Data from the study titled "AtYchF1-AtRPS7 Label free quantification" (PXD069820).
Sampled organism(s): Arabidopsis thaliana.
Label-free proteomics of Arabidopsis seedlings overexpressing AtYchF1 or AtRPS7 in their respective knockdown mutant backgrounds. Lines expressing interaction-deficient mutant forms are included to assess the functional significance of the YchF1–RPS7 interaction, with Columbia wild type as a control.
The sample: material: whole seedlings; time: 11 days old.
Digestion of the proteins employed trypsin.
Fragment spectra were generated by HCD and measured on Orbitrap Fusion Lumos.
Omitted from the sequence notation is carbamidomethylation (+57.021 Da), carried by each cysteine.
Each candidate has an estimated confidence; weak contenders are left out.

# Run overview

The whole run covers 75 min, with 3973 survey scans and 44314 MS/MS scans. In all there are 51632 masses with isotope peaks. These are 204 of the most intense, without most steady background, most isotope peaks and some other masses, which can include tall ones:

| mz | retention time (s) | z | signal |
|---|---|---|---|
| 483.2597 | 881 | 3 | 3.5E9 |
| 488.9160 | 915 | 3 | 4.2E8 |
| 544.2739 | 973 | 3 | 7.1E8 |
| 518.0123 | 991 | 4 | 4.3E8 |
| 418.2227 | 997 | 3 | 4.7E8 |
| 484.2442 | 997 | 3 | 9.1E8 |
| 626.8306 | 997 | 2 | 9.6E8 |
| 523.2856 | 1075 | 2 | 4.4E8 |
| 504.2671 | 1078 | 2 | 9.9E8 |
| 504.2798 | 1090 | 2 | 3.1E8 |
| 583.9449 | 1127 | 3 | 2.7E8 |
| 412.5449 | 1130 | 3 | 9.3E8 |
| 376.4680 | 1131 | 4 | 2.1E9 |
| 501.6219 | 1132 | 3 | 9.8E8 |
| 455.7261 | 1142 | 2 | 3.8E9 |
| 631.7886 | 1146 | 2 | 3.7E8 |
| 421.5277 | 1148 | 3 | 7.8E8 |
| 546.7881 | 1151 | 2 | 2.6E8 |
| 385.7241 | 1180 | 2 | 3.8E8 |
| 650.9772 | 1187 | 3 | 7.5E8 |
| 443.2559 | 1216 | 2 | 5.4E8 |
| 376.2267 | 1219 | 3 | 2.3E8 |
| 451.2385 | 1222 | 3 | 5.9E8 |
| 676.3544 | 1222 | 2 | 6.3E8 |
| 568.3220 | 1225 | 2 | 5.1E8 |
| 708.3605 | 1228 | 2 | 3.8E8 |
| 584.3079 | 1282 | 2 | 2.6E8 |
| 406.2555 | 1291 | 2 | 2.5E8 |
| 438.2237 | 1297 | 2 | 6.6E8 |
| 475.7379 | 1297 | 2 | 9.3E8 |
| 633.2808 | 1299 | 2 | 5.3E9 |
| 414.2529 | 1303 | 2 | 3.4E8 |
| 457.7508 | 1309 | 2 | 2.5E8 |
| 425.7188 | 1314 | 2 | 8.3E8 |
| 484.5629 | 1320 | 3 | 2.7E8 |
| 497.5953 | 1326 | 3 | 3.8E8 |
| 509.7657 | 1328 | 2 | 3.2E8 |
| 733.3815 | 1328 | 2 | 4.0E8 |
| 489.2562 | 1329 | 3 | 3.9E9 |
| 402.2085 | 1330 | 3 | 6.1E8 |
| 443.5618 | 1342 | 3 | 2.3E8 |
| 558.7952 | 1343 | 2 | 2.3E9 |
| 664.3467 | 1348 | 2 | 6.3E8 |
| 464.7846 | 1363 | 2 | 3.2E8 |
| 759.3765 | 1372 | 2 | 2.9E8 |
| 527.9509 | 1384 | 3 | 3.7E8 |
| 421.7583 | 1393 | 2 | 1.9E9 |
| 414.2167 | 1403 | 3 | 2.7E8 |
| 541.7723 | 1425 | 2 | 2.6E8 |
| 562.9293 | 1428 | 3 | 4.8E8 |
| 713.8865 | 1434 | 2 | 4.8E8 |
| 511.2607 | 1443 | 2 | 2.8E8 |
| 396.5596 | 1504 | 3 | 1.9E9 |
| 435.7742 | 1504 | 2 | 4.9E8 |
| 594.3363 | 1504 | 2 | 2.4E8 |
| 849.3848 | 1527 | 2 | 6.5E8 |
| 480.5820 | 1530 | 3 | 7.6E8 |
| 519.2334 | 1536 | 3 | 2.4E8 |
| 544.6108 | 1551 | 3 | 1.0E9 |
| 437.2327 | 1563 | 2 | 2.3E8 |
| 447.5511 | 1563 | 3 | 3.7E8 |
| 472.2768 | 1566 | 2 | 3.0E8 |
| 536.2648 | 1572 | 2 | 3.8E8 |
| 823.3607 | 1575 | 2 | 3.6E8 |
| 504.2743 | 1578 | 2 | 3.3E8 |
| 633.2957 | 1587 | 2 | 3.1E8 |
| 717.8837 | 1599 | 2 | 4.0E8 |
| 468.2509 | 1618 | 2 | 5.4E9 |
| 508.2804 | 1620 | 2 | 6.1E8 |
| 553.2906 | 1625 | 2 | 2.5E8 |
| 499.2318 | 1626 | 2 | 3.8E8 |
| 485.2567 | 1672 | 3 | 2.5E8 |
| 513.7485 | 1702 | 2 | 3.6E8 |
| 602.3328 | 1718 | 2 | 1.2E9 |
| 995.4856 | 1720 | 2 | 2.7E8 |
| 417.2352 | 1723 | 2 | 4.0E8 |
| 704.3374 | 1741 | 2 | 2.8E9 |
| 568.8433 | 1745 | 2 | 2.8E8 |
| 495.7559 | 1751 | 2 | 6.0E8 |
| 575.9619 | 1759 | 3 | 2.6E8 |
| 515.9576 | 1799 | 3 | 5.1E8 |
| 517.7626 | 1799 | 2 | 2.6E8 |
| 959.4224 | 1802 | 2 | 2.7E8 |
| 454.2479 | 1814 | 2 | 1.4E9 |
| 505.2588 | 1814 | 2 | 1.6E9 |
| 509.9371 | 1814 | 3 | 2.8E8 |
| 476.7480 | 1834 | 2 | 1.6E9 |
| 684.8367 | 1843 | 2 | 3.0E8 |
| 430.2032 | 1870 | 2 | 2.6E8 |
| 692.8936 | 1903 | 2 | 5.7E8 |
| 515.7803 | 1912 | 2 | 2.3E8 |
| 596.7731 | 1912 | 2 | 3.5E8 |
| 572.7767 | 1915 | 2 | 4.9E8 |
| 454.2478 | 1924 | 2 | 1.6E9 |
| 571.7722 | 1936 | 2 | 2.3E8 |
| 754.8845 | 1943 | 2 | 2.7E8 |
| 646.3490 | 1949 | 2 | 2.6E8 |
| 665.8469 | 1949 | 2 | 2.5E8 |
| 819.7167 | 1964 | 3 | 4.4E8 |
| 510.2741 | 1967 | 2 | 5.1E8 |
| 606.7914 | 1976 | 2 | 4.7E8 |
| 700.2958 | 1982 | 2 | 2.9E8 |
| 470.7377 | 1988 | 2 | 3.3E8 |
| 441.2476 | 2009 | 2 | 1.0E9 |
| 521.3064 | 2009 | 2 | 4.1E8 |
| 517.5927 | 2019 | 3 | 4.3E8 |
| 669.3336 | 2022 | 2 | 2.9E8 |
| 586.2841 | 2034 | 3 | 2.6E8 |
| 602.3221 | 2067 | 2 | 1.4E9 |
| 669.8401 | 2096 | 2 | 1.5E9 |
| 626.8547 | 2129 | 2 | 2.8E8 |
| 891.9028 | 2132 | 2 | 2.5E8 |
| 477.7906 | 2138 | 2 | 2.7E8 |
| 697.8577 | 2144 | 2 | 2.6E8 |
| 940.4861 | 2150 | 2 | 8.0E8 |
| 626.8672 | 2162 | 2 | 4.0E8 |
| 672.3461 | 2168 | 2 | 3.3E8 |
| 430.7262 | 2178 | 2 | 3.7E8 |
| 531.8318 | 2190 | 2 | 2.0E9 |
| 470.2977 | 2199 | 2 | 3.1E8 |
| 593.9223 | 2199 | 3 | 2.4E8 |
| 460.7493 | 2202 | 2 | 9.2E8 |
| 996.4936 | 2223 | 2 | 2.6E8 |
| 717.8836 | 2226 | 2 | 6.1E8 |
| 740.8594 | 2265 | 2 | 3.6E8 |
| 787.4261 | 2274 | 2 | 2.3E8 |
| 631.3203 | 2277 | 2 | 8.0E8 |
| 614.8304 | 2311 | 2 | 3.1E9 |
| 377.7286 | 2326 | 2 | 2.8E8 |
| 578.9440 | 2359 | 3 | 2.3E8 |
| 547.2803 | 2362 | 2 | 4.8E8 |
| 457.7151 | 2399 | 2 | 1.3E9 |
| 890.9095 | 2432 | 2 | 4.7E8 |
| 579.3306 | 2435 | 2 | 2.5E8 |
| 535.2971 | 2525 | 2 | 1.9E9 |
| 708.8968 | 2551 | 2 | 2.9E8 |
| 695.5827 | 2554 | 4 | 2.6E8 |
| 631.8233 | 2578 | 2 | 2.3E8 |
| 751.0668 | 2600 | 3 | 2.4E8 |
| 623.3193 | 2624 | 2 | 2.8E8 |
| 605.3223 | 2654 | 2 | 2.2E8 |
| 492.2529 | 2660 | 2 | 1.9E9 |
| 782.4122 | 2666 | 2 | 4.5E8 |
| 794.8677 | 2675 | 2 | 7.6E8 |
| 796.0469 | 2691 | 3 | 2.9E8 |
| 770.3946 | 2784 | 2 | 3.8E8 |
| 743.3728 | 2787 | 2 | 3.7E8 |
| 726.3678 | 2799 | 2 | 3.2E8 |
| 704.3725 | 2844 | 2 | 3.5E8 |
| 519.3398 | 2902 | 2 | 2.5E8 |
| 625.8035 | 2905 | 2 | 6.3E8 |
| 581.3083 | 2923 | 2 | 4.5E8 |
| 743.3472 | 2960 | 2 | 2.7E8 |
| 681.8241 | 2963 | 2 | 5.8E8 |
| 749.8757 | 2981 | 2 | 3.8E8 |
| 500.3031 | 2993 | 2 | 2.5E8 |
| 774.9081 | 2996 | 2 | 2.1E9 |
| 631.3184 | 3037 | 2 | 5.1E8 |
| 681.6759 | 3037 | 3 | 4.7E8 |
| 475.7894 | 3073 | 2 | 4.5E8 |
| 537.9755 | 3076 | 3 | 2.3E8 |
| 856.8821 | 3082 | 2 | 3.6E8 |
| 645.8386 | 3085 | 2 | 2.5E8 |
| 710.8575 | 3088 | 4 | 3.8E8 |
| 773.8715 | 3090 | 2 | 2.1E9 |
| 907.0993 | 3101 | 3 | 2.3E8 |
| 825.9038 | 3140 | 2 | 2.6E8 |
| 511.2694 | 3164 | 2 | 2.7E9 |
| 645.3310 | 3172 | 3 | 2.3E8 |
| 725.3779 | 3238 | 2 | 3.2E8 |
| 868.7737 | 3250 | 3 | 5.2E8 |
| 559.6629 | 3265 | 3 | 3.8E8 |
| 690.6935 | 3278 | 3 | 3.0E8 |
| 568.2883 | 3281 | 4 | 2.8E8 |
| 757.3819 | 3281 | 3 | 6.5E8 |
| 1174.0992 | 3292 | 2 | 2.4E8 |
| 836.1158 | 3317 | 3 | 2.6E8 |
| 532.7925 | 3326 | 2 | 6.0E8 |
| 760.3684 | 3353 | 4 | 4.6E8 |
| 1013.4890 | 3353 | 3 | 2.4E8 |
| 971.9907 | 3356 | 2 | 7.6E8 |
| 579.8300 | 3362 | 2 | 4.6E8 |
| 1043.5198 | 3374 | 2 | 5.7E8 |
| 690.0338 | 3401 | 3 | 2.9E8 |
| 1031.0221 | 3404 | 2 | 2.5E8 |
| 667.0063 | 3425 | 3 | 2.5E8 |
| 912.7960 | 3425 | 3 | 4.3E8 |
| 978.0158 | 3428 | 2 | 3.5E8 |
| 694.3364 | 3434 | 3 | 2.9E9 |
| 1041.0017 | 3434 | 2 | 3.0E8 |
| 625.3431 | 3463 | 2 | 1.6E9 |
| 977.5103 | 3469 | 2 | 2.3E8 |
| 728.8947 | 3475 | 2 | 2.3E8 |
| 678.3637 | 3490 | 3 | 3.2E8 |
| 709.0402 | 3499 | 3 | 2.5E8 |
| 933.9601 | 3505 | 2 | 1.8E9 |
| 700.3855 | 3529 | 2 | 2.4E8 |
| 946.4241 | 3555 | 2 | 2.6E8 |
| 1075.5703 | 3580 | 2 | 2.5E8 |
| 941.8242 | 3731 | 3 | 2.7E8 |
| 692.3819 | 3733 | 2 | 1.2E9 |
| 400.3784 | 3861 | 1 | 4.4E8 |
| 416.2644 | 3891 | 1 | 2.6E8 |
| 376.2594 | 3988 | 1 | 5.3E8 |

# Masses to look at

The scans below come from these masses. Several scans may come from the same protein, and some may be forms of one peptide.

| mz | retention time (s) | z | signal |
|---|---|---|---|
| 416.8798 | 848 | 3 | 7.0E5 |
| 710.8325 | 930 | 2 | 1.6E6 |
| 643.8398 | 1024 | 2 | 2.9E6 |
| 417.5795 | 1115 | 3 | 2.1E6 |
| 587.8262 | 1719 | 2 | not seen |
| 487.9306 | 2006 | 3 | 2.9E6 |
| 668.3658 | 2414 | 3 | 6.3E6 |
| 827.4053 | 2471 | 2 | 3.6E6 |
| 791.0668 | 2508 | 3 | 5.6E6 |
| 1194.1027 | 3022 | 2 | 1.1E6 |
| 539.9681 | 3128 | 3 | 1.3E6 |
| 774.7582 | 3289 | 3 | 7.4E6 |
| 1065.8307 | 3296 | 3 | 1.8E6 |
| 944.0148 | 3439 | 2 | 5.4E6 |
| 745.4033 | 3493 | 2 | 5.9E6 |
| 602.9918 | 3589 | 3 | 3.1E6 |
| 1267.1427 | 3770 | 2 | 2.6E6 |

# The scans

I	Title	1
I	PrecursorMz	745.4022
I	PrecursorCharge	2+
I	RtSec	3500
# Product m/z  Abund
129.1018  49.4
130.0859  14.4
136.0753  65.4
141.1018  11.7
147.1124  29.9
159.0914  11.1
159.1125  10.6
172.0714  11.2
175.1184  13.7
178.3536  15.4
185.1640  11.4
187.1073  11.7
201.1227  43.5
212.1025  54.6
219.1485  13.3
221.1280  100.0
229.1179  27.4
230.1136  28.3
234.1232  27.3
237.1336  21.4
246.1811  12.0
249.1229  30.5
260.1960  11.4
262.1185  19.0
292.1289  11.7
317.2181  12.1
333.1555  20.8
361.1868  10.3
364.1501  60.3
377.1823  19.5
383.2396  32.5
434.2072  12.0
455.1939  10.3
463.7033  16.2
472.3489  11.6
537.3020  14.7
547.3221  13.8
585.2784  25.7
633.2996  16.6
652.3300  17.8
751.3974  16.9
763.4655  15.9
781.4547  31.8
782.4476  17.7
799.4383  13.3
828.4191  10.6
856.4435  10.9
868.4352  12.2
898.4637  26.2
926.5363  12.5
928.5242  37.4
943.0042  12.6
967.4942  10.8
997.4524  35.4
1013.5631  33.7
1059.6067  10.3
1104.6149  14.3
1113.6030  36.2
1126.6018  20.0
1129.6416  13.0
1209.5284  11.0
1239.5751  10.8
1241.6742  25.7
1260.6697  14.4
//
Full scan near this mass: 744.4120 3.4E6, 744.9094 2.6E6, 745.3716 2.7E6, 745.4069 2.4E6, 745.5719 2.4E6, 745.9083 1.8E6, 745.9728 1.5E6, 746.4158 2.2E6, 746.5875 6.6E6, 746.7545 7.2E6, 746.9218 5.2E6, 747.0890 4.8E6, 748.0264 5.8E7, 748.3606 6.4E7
Proposed peptide: TFDLSYYQLVLK
Estimated probability: 99%
Alternative assignments: none
Source protein: Peroxidase 3 (PER3, O23044)
Explained peaks: y1-H2O 129.1018 | y1-NH3 130.0859 | immonium Y 136.0753 | y1 147.1124 | a2 221.1280 | b2 249.1229 | y2 260.1960 | b3 364.1501 | int(YYQ) 455.1939 | y4 472.3489 | y6 763.4655 | y7 926.5363 | y8 1013.5631 | y10 1241.6742

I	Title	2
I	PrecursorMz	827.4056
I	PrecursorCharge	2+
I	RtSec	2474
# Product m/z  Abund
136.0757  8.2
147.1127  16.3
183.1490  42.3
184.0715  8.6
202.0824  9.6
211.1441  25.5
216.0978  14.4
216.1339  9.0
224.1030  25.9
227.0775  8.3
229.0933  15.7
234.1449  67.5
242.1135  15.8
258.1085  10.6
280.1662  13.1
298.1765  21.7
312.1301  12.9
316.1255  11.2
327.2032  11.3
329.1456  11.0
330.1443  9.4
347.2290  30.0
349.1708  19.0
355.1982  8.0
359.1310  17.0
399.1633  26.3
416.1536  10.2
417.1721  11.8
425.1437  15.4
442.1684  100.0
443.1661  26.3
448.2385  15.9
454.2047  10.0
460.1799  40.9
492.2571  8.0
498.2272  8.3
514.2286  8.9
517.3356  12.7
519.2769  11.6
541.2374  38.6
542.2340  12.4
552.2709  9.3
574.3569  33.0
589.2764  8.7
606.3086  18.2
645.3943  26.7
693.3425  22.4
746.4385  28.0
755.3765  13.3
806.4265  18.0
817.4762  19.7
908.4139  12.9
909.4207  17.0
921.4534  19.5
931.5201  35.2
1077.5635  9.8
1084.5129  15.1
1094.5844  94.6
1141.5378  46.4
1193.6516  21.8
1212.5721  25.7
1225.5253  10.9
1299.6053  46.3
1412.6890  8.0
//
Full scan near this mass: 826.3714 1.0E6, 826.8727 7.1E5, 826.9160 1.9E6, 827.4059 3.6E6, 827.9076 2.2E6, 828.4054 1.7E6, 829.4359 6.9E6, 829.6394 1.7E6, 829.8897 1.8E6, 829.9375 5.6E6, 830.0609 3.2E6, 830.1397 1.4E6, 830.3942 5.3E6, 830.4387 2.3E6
Proposed peptide: GSPLSAGYDLSSAVDSK
Estimated probability: 99%
Alternative assignments: none
Source protein: Deoxyuridine 5'-triphosphate nucleotidohydrolase (DUT, Q9STG6)
Explained peaks: immonium Y 136.0757 | y1 147.1127 | int(SAG) 216.0978 | y2-H2O 216.1339 | b3-H2O 224.1030 | y2 234.1449 | b3 242.1135 | int(SPL-H2O) 280.1662 | int(SPL) 298.1765 | a4 327.2032 | y3 349.1708 | b4 355.1982 | y4 448.2385 | y5 519.2769 | y6-NH3 589.2764 | y6 606.3086 | y7 693.3425 | y15++ 755.3765 | y8 806.4265 | y9 921.4534 | y10 1084.5129 | y11 1141.5378 | y12 1212.5721 | y13 1299.6053 | y14 1412.6890

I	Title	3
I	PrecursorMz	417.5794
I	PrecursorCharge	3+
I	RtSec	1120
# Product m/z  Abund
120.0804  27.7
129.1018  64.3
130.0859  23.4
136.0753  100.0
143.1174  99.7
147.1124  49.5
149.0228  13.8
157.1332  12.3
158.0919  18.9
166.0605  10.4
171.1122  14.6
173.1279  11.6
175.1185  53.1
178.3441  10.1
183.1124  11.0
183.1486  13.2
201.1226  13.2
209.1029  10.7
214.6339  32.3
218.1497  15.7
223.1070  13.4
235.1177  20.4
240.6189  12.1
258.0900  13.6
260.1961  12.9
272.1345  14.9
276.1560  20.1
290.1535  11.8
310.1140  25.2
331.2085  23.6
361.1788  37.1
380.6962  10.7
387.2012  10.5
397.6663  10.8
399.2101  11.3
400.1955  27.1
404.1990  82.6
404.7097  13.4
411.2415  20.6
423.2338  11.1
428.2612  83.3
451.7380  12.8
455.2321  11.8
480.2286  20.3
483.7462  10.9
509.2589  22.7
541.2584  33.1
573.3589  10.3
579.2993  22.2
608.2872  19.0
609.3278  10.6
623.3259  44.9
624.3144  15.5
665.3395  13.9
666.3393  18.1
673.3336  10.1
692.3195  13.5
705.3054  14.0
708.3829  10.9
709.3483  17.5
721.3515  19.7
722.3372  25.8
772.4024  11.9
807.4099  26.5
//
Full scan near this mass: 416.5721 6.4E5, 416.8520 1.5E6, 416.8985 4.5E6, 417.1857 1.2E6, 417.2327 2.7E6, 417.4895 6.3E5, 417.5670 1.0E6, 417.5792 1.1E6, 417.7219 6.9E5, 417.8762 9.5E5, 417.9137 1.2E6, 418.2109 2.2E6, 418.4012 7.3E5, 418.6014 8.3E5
Proposed peptide: HRGEVVEILAK
Estimated probability: 99%
Alternative assignments: none
Source protein: Cinnamoyl-CoA reductase 1 (CCR1, Q9S9N9) (or a close relative)
Explained peaks: y1-H2O 129.1018 | y1-NH3 130.0859 | y1 147.1124 | y2-NH3 201.1226 | y2 218.1497 | b4++ 240.6189 | b2-H2O 276.1560 | b5++ 290.1535 | b4 480.2286 | y5 573.3589 | b5 579.2993 | b7 807.4099

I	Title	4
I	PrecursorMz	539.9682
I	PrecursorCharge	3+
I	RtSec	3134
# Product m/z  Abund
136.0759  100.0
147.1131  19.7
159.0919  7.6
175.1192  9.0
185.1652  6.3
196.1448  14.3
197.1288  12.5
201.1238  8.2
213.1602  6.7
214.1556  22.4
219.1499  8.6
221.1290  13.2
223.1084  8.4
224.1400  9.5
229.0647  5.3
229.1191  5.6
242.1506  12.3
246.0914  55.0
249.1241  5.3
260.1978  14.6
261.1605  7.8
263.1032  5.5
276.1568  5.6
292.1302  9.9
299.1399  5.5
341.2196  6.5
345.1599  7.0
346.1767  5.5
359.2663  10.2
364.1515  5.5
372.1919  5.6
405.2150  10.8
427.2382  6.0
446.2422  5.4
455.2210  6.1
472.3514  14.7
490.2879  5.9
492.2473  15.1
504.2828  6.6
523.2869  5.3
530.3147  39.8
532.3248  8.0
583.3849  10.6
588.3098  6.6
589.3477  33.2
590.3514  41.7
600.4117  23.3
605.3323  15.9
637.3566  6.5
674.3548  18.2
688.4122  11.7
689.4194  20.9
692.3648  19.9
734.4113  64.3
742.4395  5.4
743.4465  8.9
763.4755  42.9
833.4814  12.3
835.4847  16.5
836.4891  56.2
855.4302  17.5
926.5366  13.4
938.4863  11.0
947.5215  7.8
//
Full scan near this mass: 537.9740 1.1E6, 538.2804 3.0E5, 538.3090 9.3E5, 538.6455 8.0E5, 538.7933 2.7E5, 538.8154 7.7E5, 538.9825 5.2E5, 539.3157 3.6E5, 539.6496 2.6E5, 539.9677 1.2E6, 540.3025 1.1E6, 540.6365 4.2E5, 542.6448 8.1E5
Compared with scan 1, the neutral mass is about 128.09 Da heavier. Shared peaks include scan 1's y1, y2, y4, y6 and y7. Shifted by that mass: scan 1's b3 to 492.2473 (b4 here).
Proposed peptide: KTFDLSYYQLVLK
Estimated probability: 99%
Alternative assignments: none
Source protein: Peroxidase 3 (PER3, O23044)
Explained peaks: immonium Y 136.0759 | y1 147.1131 | y2 260.1978 | int(QLV) 341.2196 | y3 359.2663 | int(TFD) 364.1515 | int(YQL) 405.2150 | y4 472.3514 | b4 492.2473 | int(YQLV) 504.2828 | y5-NH3 583.3849 | b5-NH3 588.3098 | y5 600.4117 | b5 605.3323 | b6-H2O 674.3548 | b6 692.3648 | y6 763.4755 | b7 855.4302 | y7 926.5366
Likely also present: QIFVGPFLR (2+), giving y1 175.1192 | b2 242.1506 | y4 532.3248 | y5 589.3477 | y6 688.4122 | y7 835.4847

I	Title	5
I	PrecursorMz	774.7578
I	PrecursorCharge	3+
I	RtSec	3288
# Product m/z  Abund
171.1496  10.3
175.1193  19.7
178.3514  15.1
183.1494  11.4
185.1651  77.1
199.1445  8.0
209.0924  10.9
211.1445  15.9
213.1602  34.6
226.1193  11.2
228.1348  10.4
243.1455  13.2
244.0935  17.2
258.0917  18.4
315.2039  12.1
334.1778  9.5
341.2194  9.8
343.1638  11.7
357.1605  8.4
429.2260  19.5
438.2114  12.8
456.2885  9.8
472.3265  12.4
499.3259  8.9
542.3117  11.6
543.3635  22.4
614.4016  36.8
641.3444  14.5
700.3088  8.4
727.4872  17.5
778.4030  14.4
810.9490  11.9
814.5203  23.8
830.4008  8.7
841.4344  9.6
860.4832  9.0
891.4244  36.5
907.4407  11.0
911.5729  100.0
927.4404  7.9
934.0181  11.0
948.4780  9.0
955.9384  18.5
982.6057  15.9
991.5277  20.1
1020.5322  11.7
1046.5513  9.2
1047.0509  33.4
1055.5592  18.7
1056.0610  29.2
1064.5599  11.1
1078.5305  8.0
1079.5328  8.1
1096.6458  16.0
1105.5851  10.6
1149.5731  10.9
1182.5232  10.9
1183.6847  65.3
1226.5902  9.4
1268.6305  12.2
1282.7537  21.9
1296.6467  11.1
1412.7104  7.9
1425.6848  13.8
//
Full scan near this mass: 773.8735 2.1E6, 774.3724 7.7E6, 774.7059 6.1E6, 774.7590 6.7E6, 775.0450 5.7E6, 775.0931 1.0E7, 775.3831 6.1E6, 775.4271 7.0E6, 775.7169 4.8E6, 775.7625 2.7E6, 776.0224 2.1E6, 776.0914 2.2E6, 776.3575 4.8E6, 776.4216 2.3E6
Proposed peptide: IVQDFVSNHVSNAPSLAAALIR
Estimated probability: 99%
Alternative assignments: none
Source protein: Peroxidase 3 (PER3, O23044)
Explained peaks: y1 175.1193 | a2 185.1651 | b2 213.1602 | int(VQ) 228.1348 | int(QD) 244.0935 | int(FVS) 334.1778 | b3 341.2194 | int(VQD) 343.1638 | int(VSNH) 438.2114 | y9++ 456.2885 | y4 472.3265 | y5 543.3635 | y6 614.4016 | y7 727.4872 | y16++ 810.9490 | y8 814.5203 | y17++ 860.4832 | y9 911.5729 | y18++ 934.0181 | y10 982.6057 | y19++ 991.5277 | y20-H2O++ 1046.5513 | y20-NH3++ 1047.0509 | y20++ 1055.5592 | y20++ isotope 1056.0610 | y11 1096.6458 | y12 1183.6847 | y13 1282.7537
Likely also present: NKWIPCVEFELEHGFVYR (3+), giving b2 243.1455 | b3 429.2260 | b4 542.3117 | y5 641.3444 | y6 778.4030 | y7 907.4407 | y8 1020.5322 | y9 1149.5731 | y10 1296.6467 | y11 1425.6848

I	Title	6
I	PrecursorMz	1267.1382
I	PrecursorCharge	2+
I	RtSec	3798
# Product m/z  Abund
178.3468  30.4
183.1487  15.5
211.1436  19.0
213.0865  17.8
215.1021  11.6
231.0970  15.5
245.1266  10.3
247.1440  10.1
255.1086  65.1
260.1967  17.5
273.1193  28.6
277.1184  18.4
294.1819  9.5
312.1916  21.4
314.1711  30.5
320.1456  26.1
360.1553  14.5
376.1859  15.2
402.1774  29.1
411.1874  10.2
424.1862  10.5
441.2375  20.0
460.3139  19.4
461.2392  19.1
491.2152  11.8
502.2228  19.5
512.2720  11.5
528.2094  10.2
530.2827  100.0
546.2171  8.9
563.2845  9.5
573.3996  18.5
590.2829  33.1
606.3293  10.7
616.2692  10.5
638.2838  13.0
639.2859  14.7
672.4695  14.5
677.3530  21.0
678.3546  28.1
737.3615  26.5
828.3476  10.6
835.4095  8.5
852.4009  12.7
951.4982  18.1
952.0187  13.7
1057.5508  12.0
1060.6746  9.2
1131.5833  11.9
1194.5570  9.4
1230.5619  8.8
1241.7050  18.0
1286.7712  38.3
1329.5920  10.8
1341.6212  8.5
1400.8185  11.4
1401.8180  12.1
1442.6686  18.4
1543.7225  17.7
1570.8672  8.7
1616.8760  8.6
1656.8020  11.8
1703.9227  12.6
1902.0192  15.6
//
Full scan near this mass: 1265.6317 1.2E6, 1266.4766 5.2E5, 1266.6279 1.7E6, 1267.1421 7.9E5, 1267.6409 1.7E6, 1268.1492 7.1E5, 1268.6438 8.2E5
Proposed peptide: NGTFPDPTSTDNPEFQIVLSIIK
Estimated probability: 90%
Alternative assignments: none
Source protein: Adenosylhomocysteinase 2 (SAHH2, Q9LK36)
Explained peaks: a3 245.1266 | b3-H2O 255.1086 | y2 260.1967 | b3 273.1193 | int(FPD) 360.1553 | b4-H2O 402.1774 | int(PDPT) 411.1874 | y4 460.3139 | y5 573.3996 | y6 672.4695 | y17++ 951.4982 | y19++ 1057.5508 | y9 1060.6746 | y11 1286.7712 | y12 1400.8185 | y12 isotope 1401.8180 | y14 1616.8760 | y15 1703.9227 | y17 1902.0192

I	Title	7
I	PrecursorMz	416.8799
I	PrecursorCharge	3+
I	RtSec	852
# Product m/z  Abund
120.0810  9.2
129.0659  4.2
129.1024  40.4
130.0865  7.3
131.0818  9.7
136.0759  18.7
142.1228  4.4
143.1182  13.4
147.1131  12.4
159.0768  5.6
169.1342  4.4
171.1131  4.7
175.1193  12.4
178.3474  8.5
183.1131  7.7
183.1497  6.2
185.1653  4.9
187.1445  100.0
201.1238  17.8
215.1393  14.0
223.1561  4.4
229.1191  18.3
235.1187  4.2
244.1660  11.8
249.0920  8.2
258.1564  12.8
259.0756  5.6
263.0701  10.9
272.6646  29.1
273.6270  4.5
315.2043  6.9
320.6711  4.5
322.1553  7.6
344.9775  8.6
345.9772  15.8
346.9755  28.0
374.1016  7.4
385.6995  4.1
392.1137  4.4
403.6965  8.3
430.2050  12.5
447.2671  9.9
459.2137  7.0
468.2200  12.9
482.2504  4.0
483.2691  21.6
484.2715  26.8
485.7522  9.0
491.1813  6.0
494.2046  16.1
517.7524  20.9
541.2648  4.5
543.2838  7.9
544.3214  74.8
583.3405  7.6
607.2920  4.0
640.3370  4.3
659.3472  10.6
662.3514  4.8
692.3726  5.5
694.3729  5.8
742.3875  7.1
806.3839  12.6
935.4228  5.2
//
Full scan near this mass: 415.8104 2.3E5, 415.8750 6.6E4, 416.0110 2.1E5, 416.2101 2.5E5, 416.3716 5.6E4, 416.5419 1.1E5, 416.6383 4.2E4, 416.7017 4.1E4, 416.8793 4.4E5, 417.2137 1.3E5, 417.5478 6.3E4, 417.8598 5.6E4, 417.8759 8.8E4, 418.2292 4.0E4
Proposed peptide: TIVEM[+15.9949]DPGSRK
Estimated probability: 99%
Alternative assignments: none
Source protein: Peroxidase 3 (PER3, O23044)
Explained peaks: y1-H2O 129.1024 | y1-NH3 130.0865 | y1 147.1131 | a2 187.1445 | b2 215.1393 | y5++ 272.6646 | int(EM[+15.9949]D-H2O) 374.1016 | int(EM[+15.9949]D) 392.1137 | y7++ 403.6965 | y4 447.2671 | y8-H2O++ 459.2137 | y8++ 468.2200 | y9-CH4SO++ 485.7522 | int(VEM[+15.9949]D) 491.1813 | y9++ 517.7524 | y5 544.3214 | y6 659.3472 | y7-CH4SO 742.3875 | y7 806.3839 | y8 935.4228

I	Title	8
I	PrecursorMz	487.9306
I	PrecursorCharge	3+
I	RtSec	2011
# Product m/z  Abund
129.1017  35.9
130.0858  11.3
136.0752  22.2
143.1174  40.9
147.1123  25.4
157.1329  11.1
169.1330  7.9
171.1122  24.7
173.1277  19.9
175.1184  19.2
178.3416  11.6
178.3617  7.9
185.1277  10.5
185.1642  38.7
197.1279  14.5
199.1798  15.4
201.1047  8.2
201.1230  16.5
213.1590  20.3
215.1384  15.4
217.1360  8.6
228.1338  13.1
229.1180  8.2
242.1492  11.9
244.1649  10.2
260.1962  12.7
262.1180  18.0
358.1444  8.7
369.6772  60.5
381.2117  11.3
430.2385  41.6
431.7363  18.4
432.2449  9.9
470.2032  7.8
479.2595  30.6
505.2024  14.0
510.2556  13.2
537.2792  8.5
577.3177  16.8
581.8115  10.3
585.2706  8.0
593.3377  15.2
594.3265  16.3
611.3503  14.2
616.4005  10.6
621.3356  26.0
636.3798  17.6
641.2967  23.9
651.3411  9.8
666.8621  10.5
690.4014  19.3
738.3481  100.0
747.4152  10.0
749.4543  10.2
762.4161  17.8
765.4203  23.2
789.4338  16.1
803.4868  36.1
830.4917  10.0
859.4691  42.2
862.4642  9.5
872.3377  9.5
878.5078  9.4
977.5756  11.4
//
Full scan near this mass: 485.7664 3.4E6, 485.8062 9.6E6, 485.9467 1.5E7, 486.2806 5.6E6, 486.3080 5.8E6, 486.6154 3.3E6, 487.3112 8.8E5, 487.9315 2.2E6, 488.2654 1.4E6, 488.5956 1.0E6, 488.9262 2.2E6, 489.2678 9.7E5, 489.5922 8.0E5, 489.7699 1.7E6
Proposed peptide: QKAPVSLPMESFK
Estimated probability: 99%
Alternative assignments: none
Source protein: Aminoaldehyde dehydrogenase ALDH10A8, chloroplastic (ALDH10A8, Q9S795)
Explained peaks: y1-H2O 129.1017 | y1-NH3 130.0858 | y1 147.1123 | int(PME) 358.1444 | y6++ 369.6772 | y3 381.2117 | y4 510.2556 | b6-H2O 593.3377 | b6-NH3 594.3265 | b6 611.3503 | y5 641.2967 | y6 738.3481

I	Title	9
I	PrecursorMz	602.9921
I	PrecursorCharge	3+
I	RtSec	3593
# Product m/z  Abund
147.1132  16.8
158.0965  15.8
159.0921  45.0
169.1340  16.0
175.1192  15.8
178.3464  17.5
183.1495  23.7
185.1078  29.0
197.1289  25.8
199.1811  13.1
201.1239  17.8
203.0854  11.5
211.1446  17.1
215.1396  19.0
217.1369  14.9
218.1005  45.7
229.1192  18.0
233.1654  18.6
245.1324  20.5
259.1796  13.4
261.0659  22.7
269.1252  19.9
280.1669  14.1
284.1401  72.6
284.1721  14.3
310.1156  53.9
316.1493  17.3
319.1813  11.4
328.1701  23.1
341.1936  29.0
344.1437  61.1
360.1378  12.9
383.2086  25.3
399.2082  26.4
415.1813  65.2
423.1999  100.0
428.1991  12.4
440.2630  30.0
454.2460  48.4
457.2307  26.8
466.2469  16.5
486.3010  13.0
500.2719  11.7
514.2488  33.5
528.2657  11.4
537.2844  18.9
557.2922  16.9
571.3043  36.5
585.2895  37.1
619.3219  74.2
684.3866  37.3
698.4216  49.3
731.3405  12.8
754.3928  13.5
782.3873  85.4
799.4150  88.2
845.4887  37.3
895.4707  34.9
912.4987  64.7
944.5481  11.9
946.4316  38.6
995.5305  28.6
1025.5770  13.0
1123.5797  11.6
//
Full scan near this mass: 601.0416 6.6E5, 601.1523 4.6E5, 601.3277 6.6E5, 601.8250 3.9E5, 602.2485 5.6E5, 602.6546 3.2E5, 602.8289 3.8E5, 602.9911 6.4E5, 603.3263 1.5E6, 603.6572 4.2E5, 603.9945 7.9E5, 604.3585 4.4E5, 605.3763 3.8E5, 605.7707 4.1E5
Proposed peptide: [+43.0058]-EHLPVYIIDLMVGHK
Estimated probability: 80%
Alternative assignments: none
Source protein: Small ribosomal subunit protein uS19c (rps19, P56808), if the peptide is right
Explained peaks: y1 147.1132 | y2 284.1721 | b2 310.1156 | y3 341.1936 | b3 423.1999 | y4 440.2630 | y5 571.3043 | b5 619.3219 | y6 684.3866 | a6 754.3928 | b6 782.3873 | y7 799.4150 | b7 895.4707 | y8 912.4987 | y9 1025.5770 | b9 1123.5797

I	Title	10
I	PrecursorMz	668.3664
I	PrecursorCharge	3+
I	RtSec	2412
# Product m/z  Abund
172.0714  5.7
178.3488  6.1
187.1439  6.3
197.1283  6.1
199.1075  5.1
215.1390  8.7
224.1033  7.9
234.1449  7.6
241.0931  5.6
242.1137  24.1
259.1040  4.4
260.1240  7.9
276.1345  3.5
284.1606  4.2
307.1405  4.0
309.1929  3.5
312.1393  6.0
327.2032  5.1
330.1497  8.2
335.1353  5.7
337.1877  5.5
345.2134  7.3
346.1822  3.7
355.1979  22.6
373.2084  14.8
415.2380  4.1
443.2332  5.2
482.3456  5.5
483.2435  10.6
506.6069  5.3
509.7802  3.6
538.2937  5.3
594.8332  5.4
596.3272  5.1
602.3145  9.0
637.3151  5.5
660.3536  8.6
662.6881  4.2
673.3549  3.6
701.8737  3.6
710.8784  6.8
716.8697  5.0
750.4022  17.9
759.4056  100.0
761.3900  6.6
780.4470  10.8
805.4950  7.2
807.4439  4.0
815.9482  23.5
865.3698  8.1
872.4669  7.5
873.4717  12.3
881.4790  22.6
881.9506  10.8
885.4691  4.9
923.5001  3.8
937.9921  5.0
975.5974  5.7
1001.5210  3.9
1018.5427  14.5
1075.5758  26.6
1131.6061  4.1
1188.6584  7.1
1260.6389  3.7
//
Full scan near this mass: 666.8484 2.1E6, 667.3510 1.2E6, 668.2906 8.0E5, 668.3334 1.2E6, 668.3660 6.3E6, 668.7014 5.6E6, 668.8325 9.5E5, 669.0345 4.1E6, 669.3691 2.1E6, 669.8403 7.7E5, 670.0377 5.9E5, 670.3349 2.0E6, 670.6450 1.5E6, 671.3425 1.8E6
Proposed peptide: ASTIIPTMIGHTIAIHNGR
Estimated probability: 99%
Alternative assignments: none
Source protein: Small ribosomal subunit protein uS19c (rps19, P56808)
Explained peaks: int(NG) 172.0714 | int(TI-CO) 187.1439 | int(TI-H2O) 197.1283 | int(PT) 199.1075 | int(TI) 215.1390 | b3-H2O 242.1137 | b3 260.1240 | int(PTM-H2O) 312.1393 | int(PTM) 330.1497 | a4 345.2134 | y3 346.1822 | b4-H2O 355.1979 | b4 373.2084 | int(IPTM) 443.2332 | y4 483.2435 | y9++ 509.7802 | y10++ 538.2937 | y11++ 594.8332 | y5 596.3272 | int(PTMIGH) 637.3151 | y12++ 660.3536 | p-NH3+++ 662.6881 | y13-H2O++ 701.8737 | y13++ 710.8784 | y14-H2O++ 750.4022 | y14++ 759.4056 | y7 780.4470 | y15++ 815.9482 | y9-NH3 1001.5210 | y10 1075.5758 | y11 1188.6584

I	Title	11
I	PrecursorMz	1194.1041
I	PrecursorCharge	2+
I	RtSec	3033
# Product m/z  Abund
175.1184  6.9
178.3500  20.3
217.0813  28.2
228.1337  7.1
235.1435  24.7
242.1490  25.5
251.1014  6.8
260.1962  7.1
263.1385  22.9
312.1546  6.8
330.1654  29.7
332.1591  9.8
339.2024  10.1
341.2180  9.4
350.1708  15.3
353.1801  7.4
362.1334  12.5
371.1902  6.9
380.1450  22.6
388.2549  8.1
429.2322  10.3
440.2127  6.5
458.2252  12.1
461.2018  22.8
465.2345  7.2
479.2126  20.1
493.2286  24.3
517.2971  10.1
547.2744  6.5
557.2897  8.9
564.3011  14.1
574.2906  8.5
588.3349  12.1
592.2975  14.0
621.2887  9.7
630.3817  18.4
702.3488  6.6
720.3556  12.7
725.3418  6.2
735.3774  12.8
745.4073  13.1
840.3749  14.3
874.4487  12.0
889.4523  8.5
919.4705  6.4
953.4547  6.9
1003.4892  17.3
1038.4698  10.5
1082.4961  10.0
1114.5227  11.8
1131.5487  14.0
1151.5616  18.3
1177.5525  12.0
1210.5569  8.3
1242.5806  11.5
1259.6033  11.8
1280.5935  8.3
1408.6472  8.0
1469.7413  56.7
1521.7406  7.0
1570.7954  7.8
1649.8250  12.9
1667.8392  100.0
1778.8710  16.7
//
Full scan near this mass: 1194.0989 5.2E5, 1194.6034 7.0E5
Proposed peptide: VYSELQPTPLQQEEDLEQLK
Estimated probability: 99%
Alternative assignments: none
Source protein: 3-deoxy-manno-octulosonate cytidylyltransferase, mitochondrial (KDSB, Q9C920)
Explained peaks: int(SE) 217.0813 | a2 235.1435 | int(LQ) 242.1490 | int(YS) 251.1014 | y2 260.1962 | b2 263.1385 | int(SEL-H2O) 312.1546 | int(SEL) 330.1654 | b3-H2O 332.1591 | int(LQP) 339.2024 | b3 350.1708 | int(ELQ-H2O) 353.1801 | int(YSE-H2O) 362.1334 | int(ELQ) 371.1902 | int(YSE) 380.1450 | y3 388.2549 | int(SELQ) 458.2252 | b4-H2O 461.2018 | b4 479.2126 | int(YSEL) 493.2286 | y4 517.2971 | a5 564.3011 | b5-H2O 574.2906 | b5 592.2975 | y5 630.3817 | b6-H2O 702.3488 | b6 720.3556 | int(PLQQEE) 725.3418 | y12++ 735.3774 | y6 745.4073 | y7 874.4487 | y15-H2O++ 889.4523 | y8 1003.4892 | y9-NH3 1114.5227 | y9 1131.5487 | y10-NH3 1242.5806 | y10 1259.6033 | y12 1469.7413 | y13 1570.7954 | y14-H2O 1649.8250 | y14 1667.8392 | y15-NH3 1778.8710

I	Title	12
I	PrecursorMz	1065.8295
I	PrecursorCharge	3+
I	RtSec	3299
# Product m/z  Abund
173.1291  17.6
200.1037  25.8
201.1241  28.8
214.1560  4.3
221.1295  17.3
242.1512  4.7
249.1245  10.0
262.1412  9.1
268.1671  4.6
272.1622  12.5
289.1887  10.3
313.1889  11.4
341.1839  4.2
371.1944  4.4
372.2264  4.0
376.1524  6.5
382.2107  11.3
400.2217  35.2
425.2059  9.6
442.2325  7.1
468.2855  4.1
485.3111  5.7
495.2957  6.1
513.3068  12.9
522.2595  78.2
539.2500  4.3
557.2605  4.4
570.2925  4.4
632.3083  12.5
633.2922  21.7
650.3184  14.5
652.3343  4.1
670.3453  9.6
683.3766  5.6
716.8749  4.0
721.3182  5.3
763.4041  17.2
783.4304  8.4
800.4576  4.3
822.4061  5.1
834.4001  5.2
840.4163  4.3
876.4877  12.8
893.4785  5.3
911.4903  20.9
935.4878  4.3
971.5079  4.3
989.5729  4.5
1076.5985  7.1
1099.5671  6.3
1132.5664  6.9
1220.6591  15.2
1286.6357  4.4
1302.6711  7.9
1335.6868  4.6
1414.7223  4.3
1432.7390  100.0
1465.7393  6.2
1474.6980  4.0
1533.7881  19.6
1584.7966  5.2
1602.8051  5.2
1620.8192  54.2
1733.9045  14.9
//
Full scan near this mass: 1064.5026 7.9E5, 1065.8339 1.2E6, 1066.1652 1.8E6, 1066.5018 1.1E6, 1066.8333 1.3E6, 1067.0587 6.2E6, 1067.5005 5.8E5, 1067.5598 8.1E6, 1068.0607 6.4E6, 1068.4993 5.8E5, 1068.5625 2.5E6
Proposed peptide: TFASEDEAIELANDSHYGLGAAVISNDTER
Estimated probability: 60%
Alternative assignments: none
Source protein: Aminoaldehyde dehydrogenase ALDH10A8, chloroplastic (ALDH10A8, Q9S795), if the peptide is right
Explained peaks: a2 221.1295 | b2 249.1245 | y6 721.3182 | y7 834.4001 | y11 1132.5664 | y13 1302.6711 | y14 1465.7393 | y15-H2O 1584.7966 | y15 1602.8051

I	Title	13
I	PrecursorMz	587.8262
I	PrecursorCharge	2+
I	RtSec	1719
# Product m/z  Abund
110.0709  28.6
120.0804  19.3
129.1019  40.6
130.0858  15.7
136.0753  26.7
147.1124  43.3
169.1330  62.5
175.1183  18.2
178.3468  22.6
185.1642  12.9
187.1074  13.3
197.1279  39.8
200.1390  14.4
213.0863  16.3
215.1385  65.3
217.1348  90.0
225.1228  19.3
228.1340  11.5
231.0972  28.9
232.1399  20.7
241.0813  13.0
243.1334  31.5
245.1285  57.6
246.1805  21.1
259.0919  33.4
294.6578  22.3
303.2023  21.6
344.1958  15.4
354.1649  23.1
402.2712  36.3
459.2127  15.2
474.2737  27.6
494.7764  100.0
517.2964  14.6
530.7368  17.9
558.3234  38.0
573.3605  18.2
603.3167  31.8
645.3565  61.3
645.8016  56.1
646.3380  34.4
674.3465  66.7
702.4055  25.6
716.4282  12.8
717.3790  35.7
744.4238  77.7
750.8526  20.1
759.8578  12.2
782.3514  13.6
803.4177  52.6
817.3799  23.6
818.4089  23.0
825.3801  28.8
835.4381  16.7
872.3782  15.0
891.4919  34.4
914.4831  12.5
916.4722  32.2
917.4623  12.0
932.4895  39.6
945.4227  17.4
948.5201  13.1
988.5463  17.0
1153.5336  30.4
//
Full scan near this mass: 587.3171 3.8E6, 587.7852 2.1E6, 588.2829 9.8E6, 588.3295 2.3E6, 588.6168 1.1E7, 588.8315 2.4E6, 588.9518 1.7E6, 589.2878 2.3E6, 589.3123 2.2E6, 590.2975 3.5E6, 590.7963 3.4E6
Proposed peptide: VSPFVSPGVASK
Estimated probability: 99%
Alternative assignments: none
Source protein: Flocculation protein (DUF1296) (At3g07660, Q0WUY5)
Explained peaks: immonium F 120.0804 | y1-H2O 129.1019 | y1-NH3 130.0858 | y1 147.1124 | b2 187.1074 | int(GVA) 228.1340 | int(PFV) 344.1958 | y10++ 494.7764 | y6 558.3234 | y7 645.3565 | y8 744.4238 | y9 891.4919 | y10 988.5463
Likely also present: LMEVHGDYTAEDVGVK (3+), giving y2 246.1805 | y3 303.2023 | y4 402.2712 | y5 517.2964 | y6 646.3380 | y7 717.3790 | b7 782.3514 | y11 1153.5336

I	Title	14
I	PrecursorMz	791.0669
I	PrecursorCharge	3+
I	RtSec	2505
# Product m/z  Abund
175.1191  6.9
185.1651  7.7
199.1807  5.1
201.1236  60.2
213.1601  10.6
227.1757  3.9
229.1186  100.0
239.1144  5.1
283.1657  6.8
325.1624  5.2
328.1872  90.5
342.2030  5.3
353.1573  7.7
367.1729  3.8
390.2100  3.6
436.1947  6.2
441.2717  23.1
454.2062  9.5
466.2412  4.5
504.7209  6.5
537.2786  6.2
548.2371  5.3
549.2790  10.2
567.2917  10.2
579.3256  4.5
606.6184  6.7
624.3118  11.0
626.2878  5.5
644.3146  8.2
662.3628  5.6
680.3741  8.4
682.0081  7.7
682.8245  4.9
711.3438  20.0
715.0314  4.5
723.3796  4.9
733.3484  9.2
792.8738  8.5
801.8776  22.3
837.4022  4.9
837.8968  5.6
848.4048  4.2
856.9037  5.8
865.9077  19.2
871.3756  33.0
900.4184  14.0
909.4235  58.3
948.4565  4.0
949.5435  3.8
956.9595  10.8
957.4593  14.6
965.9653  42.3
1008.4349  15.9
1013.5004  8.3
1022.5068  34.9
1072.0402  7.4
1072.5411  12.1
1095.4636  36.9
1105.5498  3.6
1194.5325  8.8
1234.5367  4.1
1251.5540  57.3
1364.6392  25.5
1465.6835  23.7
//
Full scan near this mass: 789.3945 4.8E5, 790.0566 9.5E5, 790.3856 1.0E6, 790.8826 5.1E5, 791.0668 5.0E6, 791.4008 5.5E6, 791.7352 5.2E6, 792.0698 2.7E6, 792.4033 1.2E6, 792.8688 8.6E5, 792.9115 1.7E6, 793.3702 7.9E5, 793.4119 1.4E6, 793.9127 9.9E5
Proposed peptide: DLVLLSGAHTIGVSHCSSFTNR
Estimated probability: 99%
Alternative assignments: none
Source protein: Peroxidase 3 (PER3, O23044)
Explained peaks: y1 175.1191 | int(LV-CO) 185.1651 | int(LL-CO) 199.1807 | a2 201.1236 | int(LV) 213.1601 | int(LL) 227.1757 | b2 229.1186 | int(HT) 239.1144 | b3 328.1872 | int(SGAH) 353.1573 | int(GAHT) 367.1729 | y3 390.2100 | y7++ 436.1947 | b4 441.2717 | y8++ 504.7209 | y4 537.2786 | y9++ 548.2371 | y5 624.3118 | y11++ 626.2878 | y19+++ 682.0081 | y12++ 682.8245 | y6 711.3438 | y20+++ 715.0314 | y13++ 733.3484 | y14-H2O++ 792.8738 | y14++ 801.8776 | y15++ 837.4022 | y15++ isotope 837.8968 | y16-H2O++ 856.9037 | y16++ 865.9077 | y7 871.3756 | y17-H2O++ 900.4184 | y17++ 909.4235 | y18-H2O++ 956.9595 | y18-NH3++ 957.4593 | y18++ 965.9653 | y8 1008.4349 | y19-H2O++ 1013.5004 | y19++ 1022.5068 | y20++ 1072.0402 | y20++ isotope 1072.5411 | y9 1095.4636 | y10 1194.5325 | y11-NH3 1234.5367 | y11 1251.5540 | y12 1364.6392 | y13 1465.6835

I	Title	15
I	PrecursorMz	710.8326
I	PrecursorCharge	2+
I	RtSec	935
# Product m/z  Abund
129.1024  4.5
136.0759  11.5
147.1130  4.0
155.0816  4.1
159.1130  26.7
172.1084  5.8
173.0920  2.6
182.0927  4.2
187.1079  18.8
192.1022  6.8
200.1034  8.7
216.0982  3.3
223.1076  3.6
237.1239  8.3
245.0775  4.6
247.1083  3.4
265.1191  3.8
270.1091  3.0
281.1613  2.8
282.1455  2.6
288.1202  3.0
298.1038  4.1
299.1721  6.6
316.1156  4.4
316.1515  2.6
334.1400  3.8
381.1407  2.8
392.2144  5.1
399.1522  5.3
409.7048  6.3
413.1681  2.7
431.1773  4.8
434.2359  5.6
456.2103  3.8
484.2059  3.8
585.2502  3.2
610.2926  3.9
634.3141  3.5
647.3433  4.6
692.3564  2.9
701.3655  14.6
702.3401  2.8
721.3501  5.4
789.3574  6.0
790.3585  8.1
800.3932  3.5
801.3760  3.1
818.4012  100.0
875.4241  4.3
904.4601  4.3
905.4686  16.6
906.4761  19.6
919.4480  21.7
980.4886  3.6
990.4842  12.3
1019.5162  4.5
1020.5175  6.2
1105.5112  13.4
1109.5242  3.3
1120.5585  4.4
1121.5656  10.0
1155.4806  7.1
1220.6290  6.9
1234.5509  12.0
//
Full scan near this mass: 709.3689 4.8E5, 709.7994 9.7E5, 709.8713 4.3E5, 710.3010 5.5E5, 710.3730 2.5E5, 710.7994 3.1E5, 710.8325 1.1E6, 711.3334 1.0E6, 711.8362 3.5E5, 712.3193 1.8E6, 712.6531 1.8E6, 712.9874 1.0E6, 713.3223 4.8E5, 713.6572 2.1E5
Proposed peptide: SVEDATPSAEATSR
Estimated probability: 99%
Alternative assignments: none
Source protein: Flocculation protein (DUF1296) (At3g07660, Q0WUY5)
Explained peaks: int(AT-H2O) 155.0816 | a2 159.1130 | int(AT) 173.0920 | b2 187.1079 | int(ED) 245.0775 | int(DAT-H2O) 270.1091 | int(DAT) 288.1202 | int(EDA-H2O) 298.1038 | int(EDA) 316.1156 | b3 316.1515 | y8++ 409.7048 | b4-H2O 413.1681 | b4 431.1773 | y4 434.2359 | int(PSAEA) 456.2103 | b5-H2O 484.2059 | b6-H2O 585.2502 | y6 634.3141 | y7 721.3501 | y8-H2O 800.3932 | y8-NH3 801.3760 | y8 818.4012 | y9 919.4480 | y10 990.4842 | y11 1105.5112 | y12 1234.5509

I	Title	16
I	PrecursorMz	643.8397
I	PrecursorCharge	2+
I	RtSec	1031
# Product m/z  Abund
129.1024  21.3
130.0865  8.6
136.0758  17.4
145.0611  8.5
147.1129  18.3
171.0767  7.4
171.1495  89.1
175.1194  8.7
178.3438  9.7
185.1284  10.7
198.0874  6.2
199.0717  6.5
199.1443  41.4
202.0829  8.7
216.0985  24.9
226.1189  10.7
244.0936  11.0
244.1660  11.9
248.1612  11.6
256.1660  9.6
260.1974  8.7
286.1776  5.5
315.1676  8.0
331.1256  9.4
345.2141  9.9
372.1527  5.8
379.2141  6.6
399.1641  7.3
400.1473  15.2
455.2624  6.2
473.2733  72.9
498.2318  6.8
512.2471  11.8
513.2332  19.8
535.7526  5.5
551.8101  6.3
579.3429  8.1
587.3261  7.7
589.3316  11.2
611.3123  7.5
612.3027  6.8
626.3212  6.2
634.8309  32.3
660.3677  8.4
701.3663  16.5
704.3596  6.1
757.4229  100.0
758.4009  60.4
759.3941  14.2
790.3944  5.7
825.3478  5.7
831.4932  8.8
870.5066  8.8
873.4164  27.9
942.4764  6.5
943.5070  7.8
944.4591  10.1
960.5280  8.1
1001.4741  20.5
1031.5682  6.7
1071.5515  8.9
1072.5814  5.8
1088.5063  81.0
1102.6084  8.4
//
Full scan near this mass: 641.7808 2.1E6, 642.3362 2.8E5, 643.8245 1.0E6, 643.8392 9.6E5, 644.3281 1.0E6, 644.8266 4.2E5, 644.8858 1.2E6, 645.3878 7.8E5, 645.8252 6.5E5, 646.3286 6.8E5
Proposed peptide: QSSNLPAGSGQLK
Estimated probability: 99%
Alternative assignments: none
Source protein: Flocculation protein (DUF1296) (At3g07660, Q0WUY5)
Explained peaks: y1-H2O 129.1024 | y1-NH3 130.0865 | y1 147.1129 | b2-H2O 198.0874 | b2-NH3 199.0717 | int(GSG) 202.0829 | b2 216.0985 | int(PAG) 226.1189 | y2 260.1974 | int(SNL) 315.1676 | y8++ 379.2141 | b4-H2O 399.1641 | b4-NH3 400.1473 | int(PAGSGQ) 498.2318 | b5-H2O 512.2471 | b5-NH3 513.2332 | y6 589.3316 | p-H2O++ 634.8309 | y7 660.3677 | y8 757.4229 | y9 870.5066

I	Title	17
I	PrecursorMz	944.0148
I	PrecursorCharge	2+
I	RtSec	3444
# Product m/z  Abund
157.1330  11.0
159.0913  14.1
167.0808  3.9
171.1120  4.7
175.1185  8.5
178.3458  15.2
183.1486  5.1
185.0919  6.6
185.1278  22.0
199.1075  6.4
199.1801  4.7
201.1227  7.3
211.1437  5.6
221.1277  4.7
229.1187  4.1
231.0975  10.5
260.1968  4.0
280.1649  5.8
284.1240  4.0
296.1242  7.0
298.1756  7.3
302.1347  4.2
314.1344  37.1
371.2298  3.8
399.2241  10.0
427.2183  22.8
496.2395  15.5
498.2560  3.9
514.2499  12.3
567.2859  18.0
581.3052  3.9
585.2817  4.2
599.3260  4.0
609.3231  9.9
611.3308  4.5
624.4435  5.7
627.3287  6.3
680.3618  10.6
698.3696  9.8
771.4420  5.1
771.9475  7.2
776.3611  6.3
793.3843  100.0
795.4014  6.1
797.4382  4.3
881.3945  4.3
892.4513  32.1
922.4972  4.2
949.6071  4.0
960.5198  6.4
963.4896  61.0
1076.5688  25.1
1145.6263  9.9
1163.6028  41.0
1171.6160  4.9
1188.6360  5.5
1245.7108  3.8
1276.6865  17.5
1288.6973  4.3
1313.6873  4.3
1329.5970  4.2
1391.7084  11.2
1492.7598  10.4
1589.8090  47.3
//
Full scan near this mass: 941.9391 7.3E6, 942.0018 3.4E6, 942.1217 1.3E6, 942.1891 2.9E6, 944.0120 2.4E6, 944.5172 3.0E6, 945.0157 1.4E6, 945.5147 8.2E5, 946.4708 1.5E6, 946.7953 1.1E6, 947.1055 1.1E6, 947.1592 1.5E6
Proposed peptide: ALIPTDLSIAVPEGTYAR
Estimated probability: 99%
Alternative assignments: none
Source protein: Deoxyuridine 5'-triphosphate nucleotidohydrolase (DUT, Q9STG6)
Explained peaks: a2 157.1330 | int(AV) 171.1120 | y1 175.1185 | int(IP-CO) 183.1486 | b2 185.1278 | int(PT) 199.1075 | int(LS) 201.1227 | int(IP) 211.1437 | int(DL) 229.1187 | int(PEG) 284.1240 | int(PTD-H2O) 296.1242 | int(PTD) 314.1344 | int(SIAV) 371.2298 | int(IPTD) 427.2183 | int(PTDLS) 514.2499 | y5 567.2859 | b6 611.3308 | int(PTDLSI) 627.3287 | y7-NH3 776.3611 | y7 793.3843 | y15++ 795.4014 | y8 892.4513 | y9 963.4896 | y10 1076.5688 | y11 1163.6028 | y12 1276.6865 | y13 1391.7084 | y14 1492.7598 | y15 1589.8090

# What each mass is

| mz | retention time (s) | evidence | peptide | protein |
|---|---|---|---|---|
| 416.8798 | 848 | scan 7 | TIVEM[+15.9949]DPGSRK | PER3 |
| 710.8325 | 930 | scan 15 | SVEDATPSAEATSR | Flocculation protein (DUF1296) (Q0WUY5) |
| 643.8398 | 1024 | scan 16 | QSSNLPAGSGQLK | Flocculation protein (DUF1296) (Q0WUY5) |
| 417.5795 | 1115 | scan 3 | HRGEVVEILAK | CCR1 (or a close relative) |
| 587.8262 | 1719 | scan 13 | VSPFVSPGVASK | Flocculation protein (DUF1296) (Q0WUY5) |
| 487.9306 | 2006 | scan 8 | QKAPVSLPMESFK | ALDH10A8 |
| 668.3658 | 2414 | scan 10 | ASTIIPTMIGHTIAIHNGR | rps19 |
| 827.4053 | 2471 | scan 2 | GSPLSAGYDLSSAVDSK | DUT |
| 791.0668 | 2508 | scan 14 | DLVLLSGAHTIGVSHCSSFTNR | PER3 |
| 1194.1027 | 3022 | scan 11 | VYSELQPTPLQQEEDLEQLK | KDSB |
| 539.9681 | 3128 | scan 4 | KTFDLSYYQLVLK | PER3 |
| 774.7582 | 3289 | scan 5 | IVQDFVSNHVSNAPSLAAALIR | PER3 |
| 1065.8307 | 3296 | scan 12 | TFASEDEAIELANDSHYGLGAAVISNDTER (uncertain) | ALDH10A8, if the peptide is right |
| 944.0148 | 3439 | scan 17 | ALIPTDLSIAVPEGTYAR | DUT |
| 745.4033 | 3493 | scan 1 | TFDLSYYQLVLK | PER3 |
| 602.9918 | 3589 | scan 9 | [+43.0058]-EHLPVYIIDLMVGHK (uncertain) | rps19, if the peptide is right |
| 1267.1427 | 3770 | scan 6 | NGTFPDPTSTDNPEFQIVLSIIK | SAHH2 |

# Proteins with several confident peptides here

- Scans 1, 4, 5, 7 and 14: 5 peptides of Peroxidase 3 (PER3, O23044). These scans cover residues 41-62, 183-204 and 239-261 of its 326 residues.
- Scans 2 and 17: 2 peptides of Deoxyuridine 5'-triphosphate nucleotidohydrolase (DUT, Q9STG6). These scans cover residues 44-60 and 67-84 of its 166 residues.
- Scans 13, 15 and 16: 3 peptides of Flocculation protein (DUF1296) (At3g07660, Q0WUY5). These scans cover residues 165-177, 341-354 and 553-564 of its 841 residues.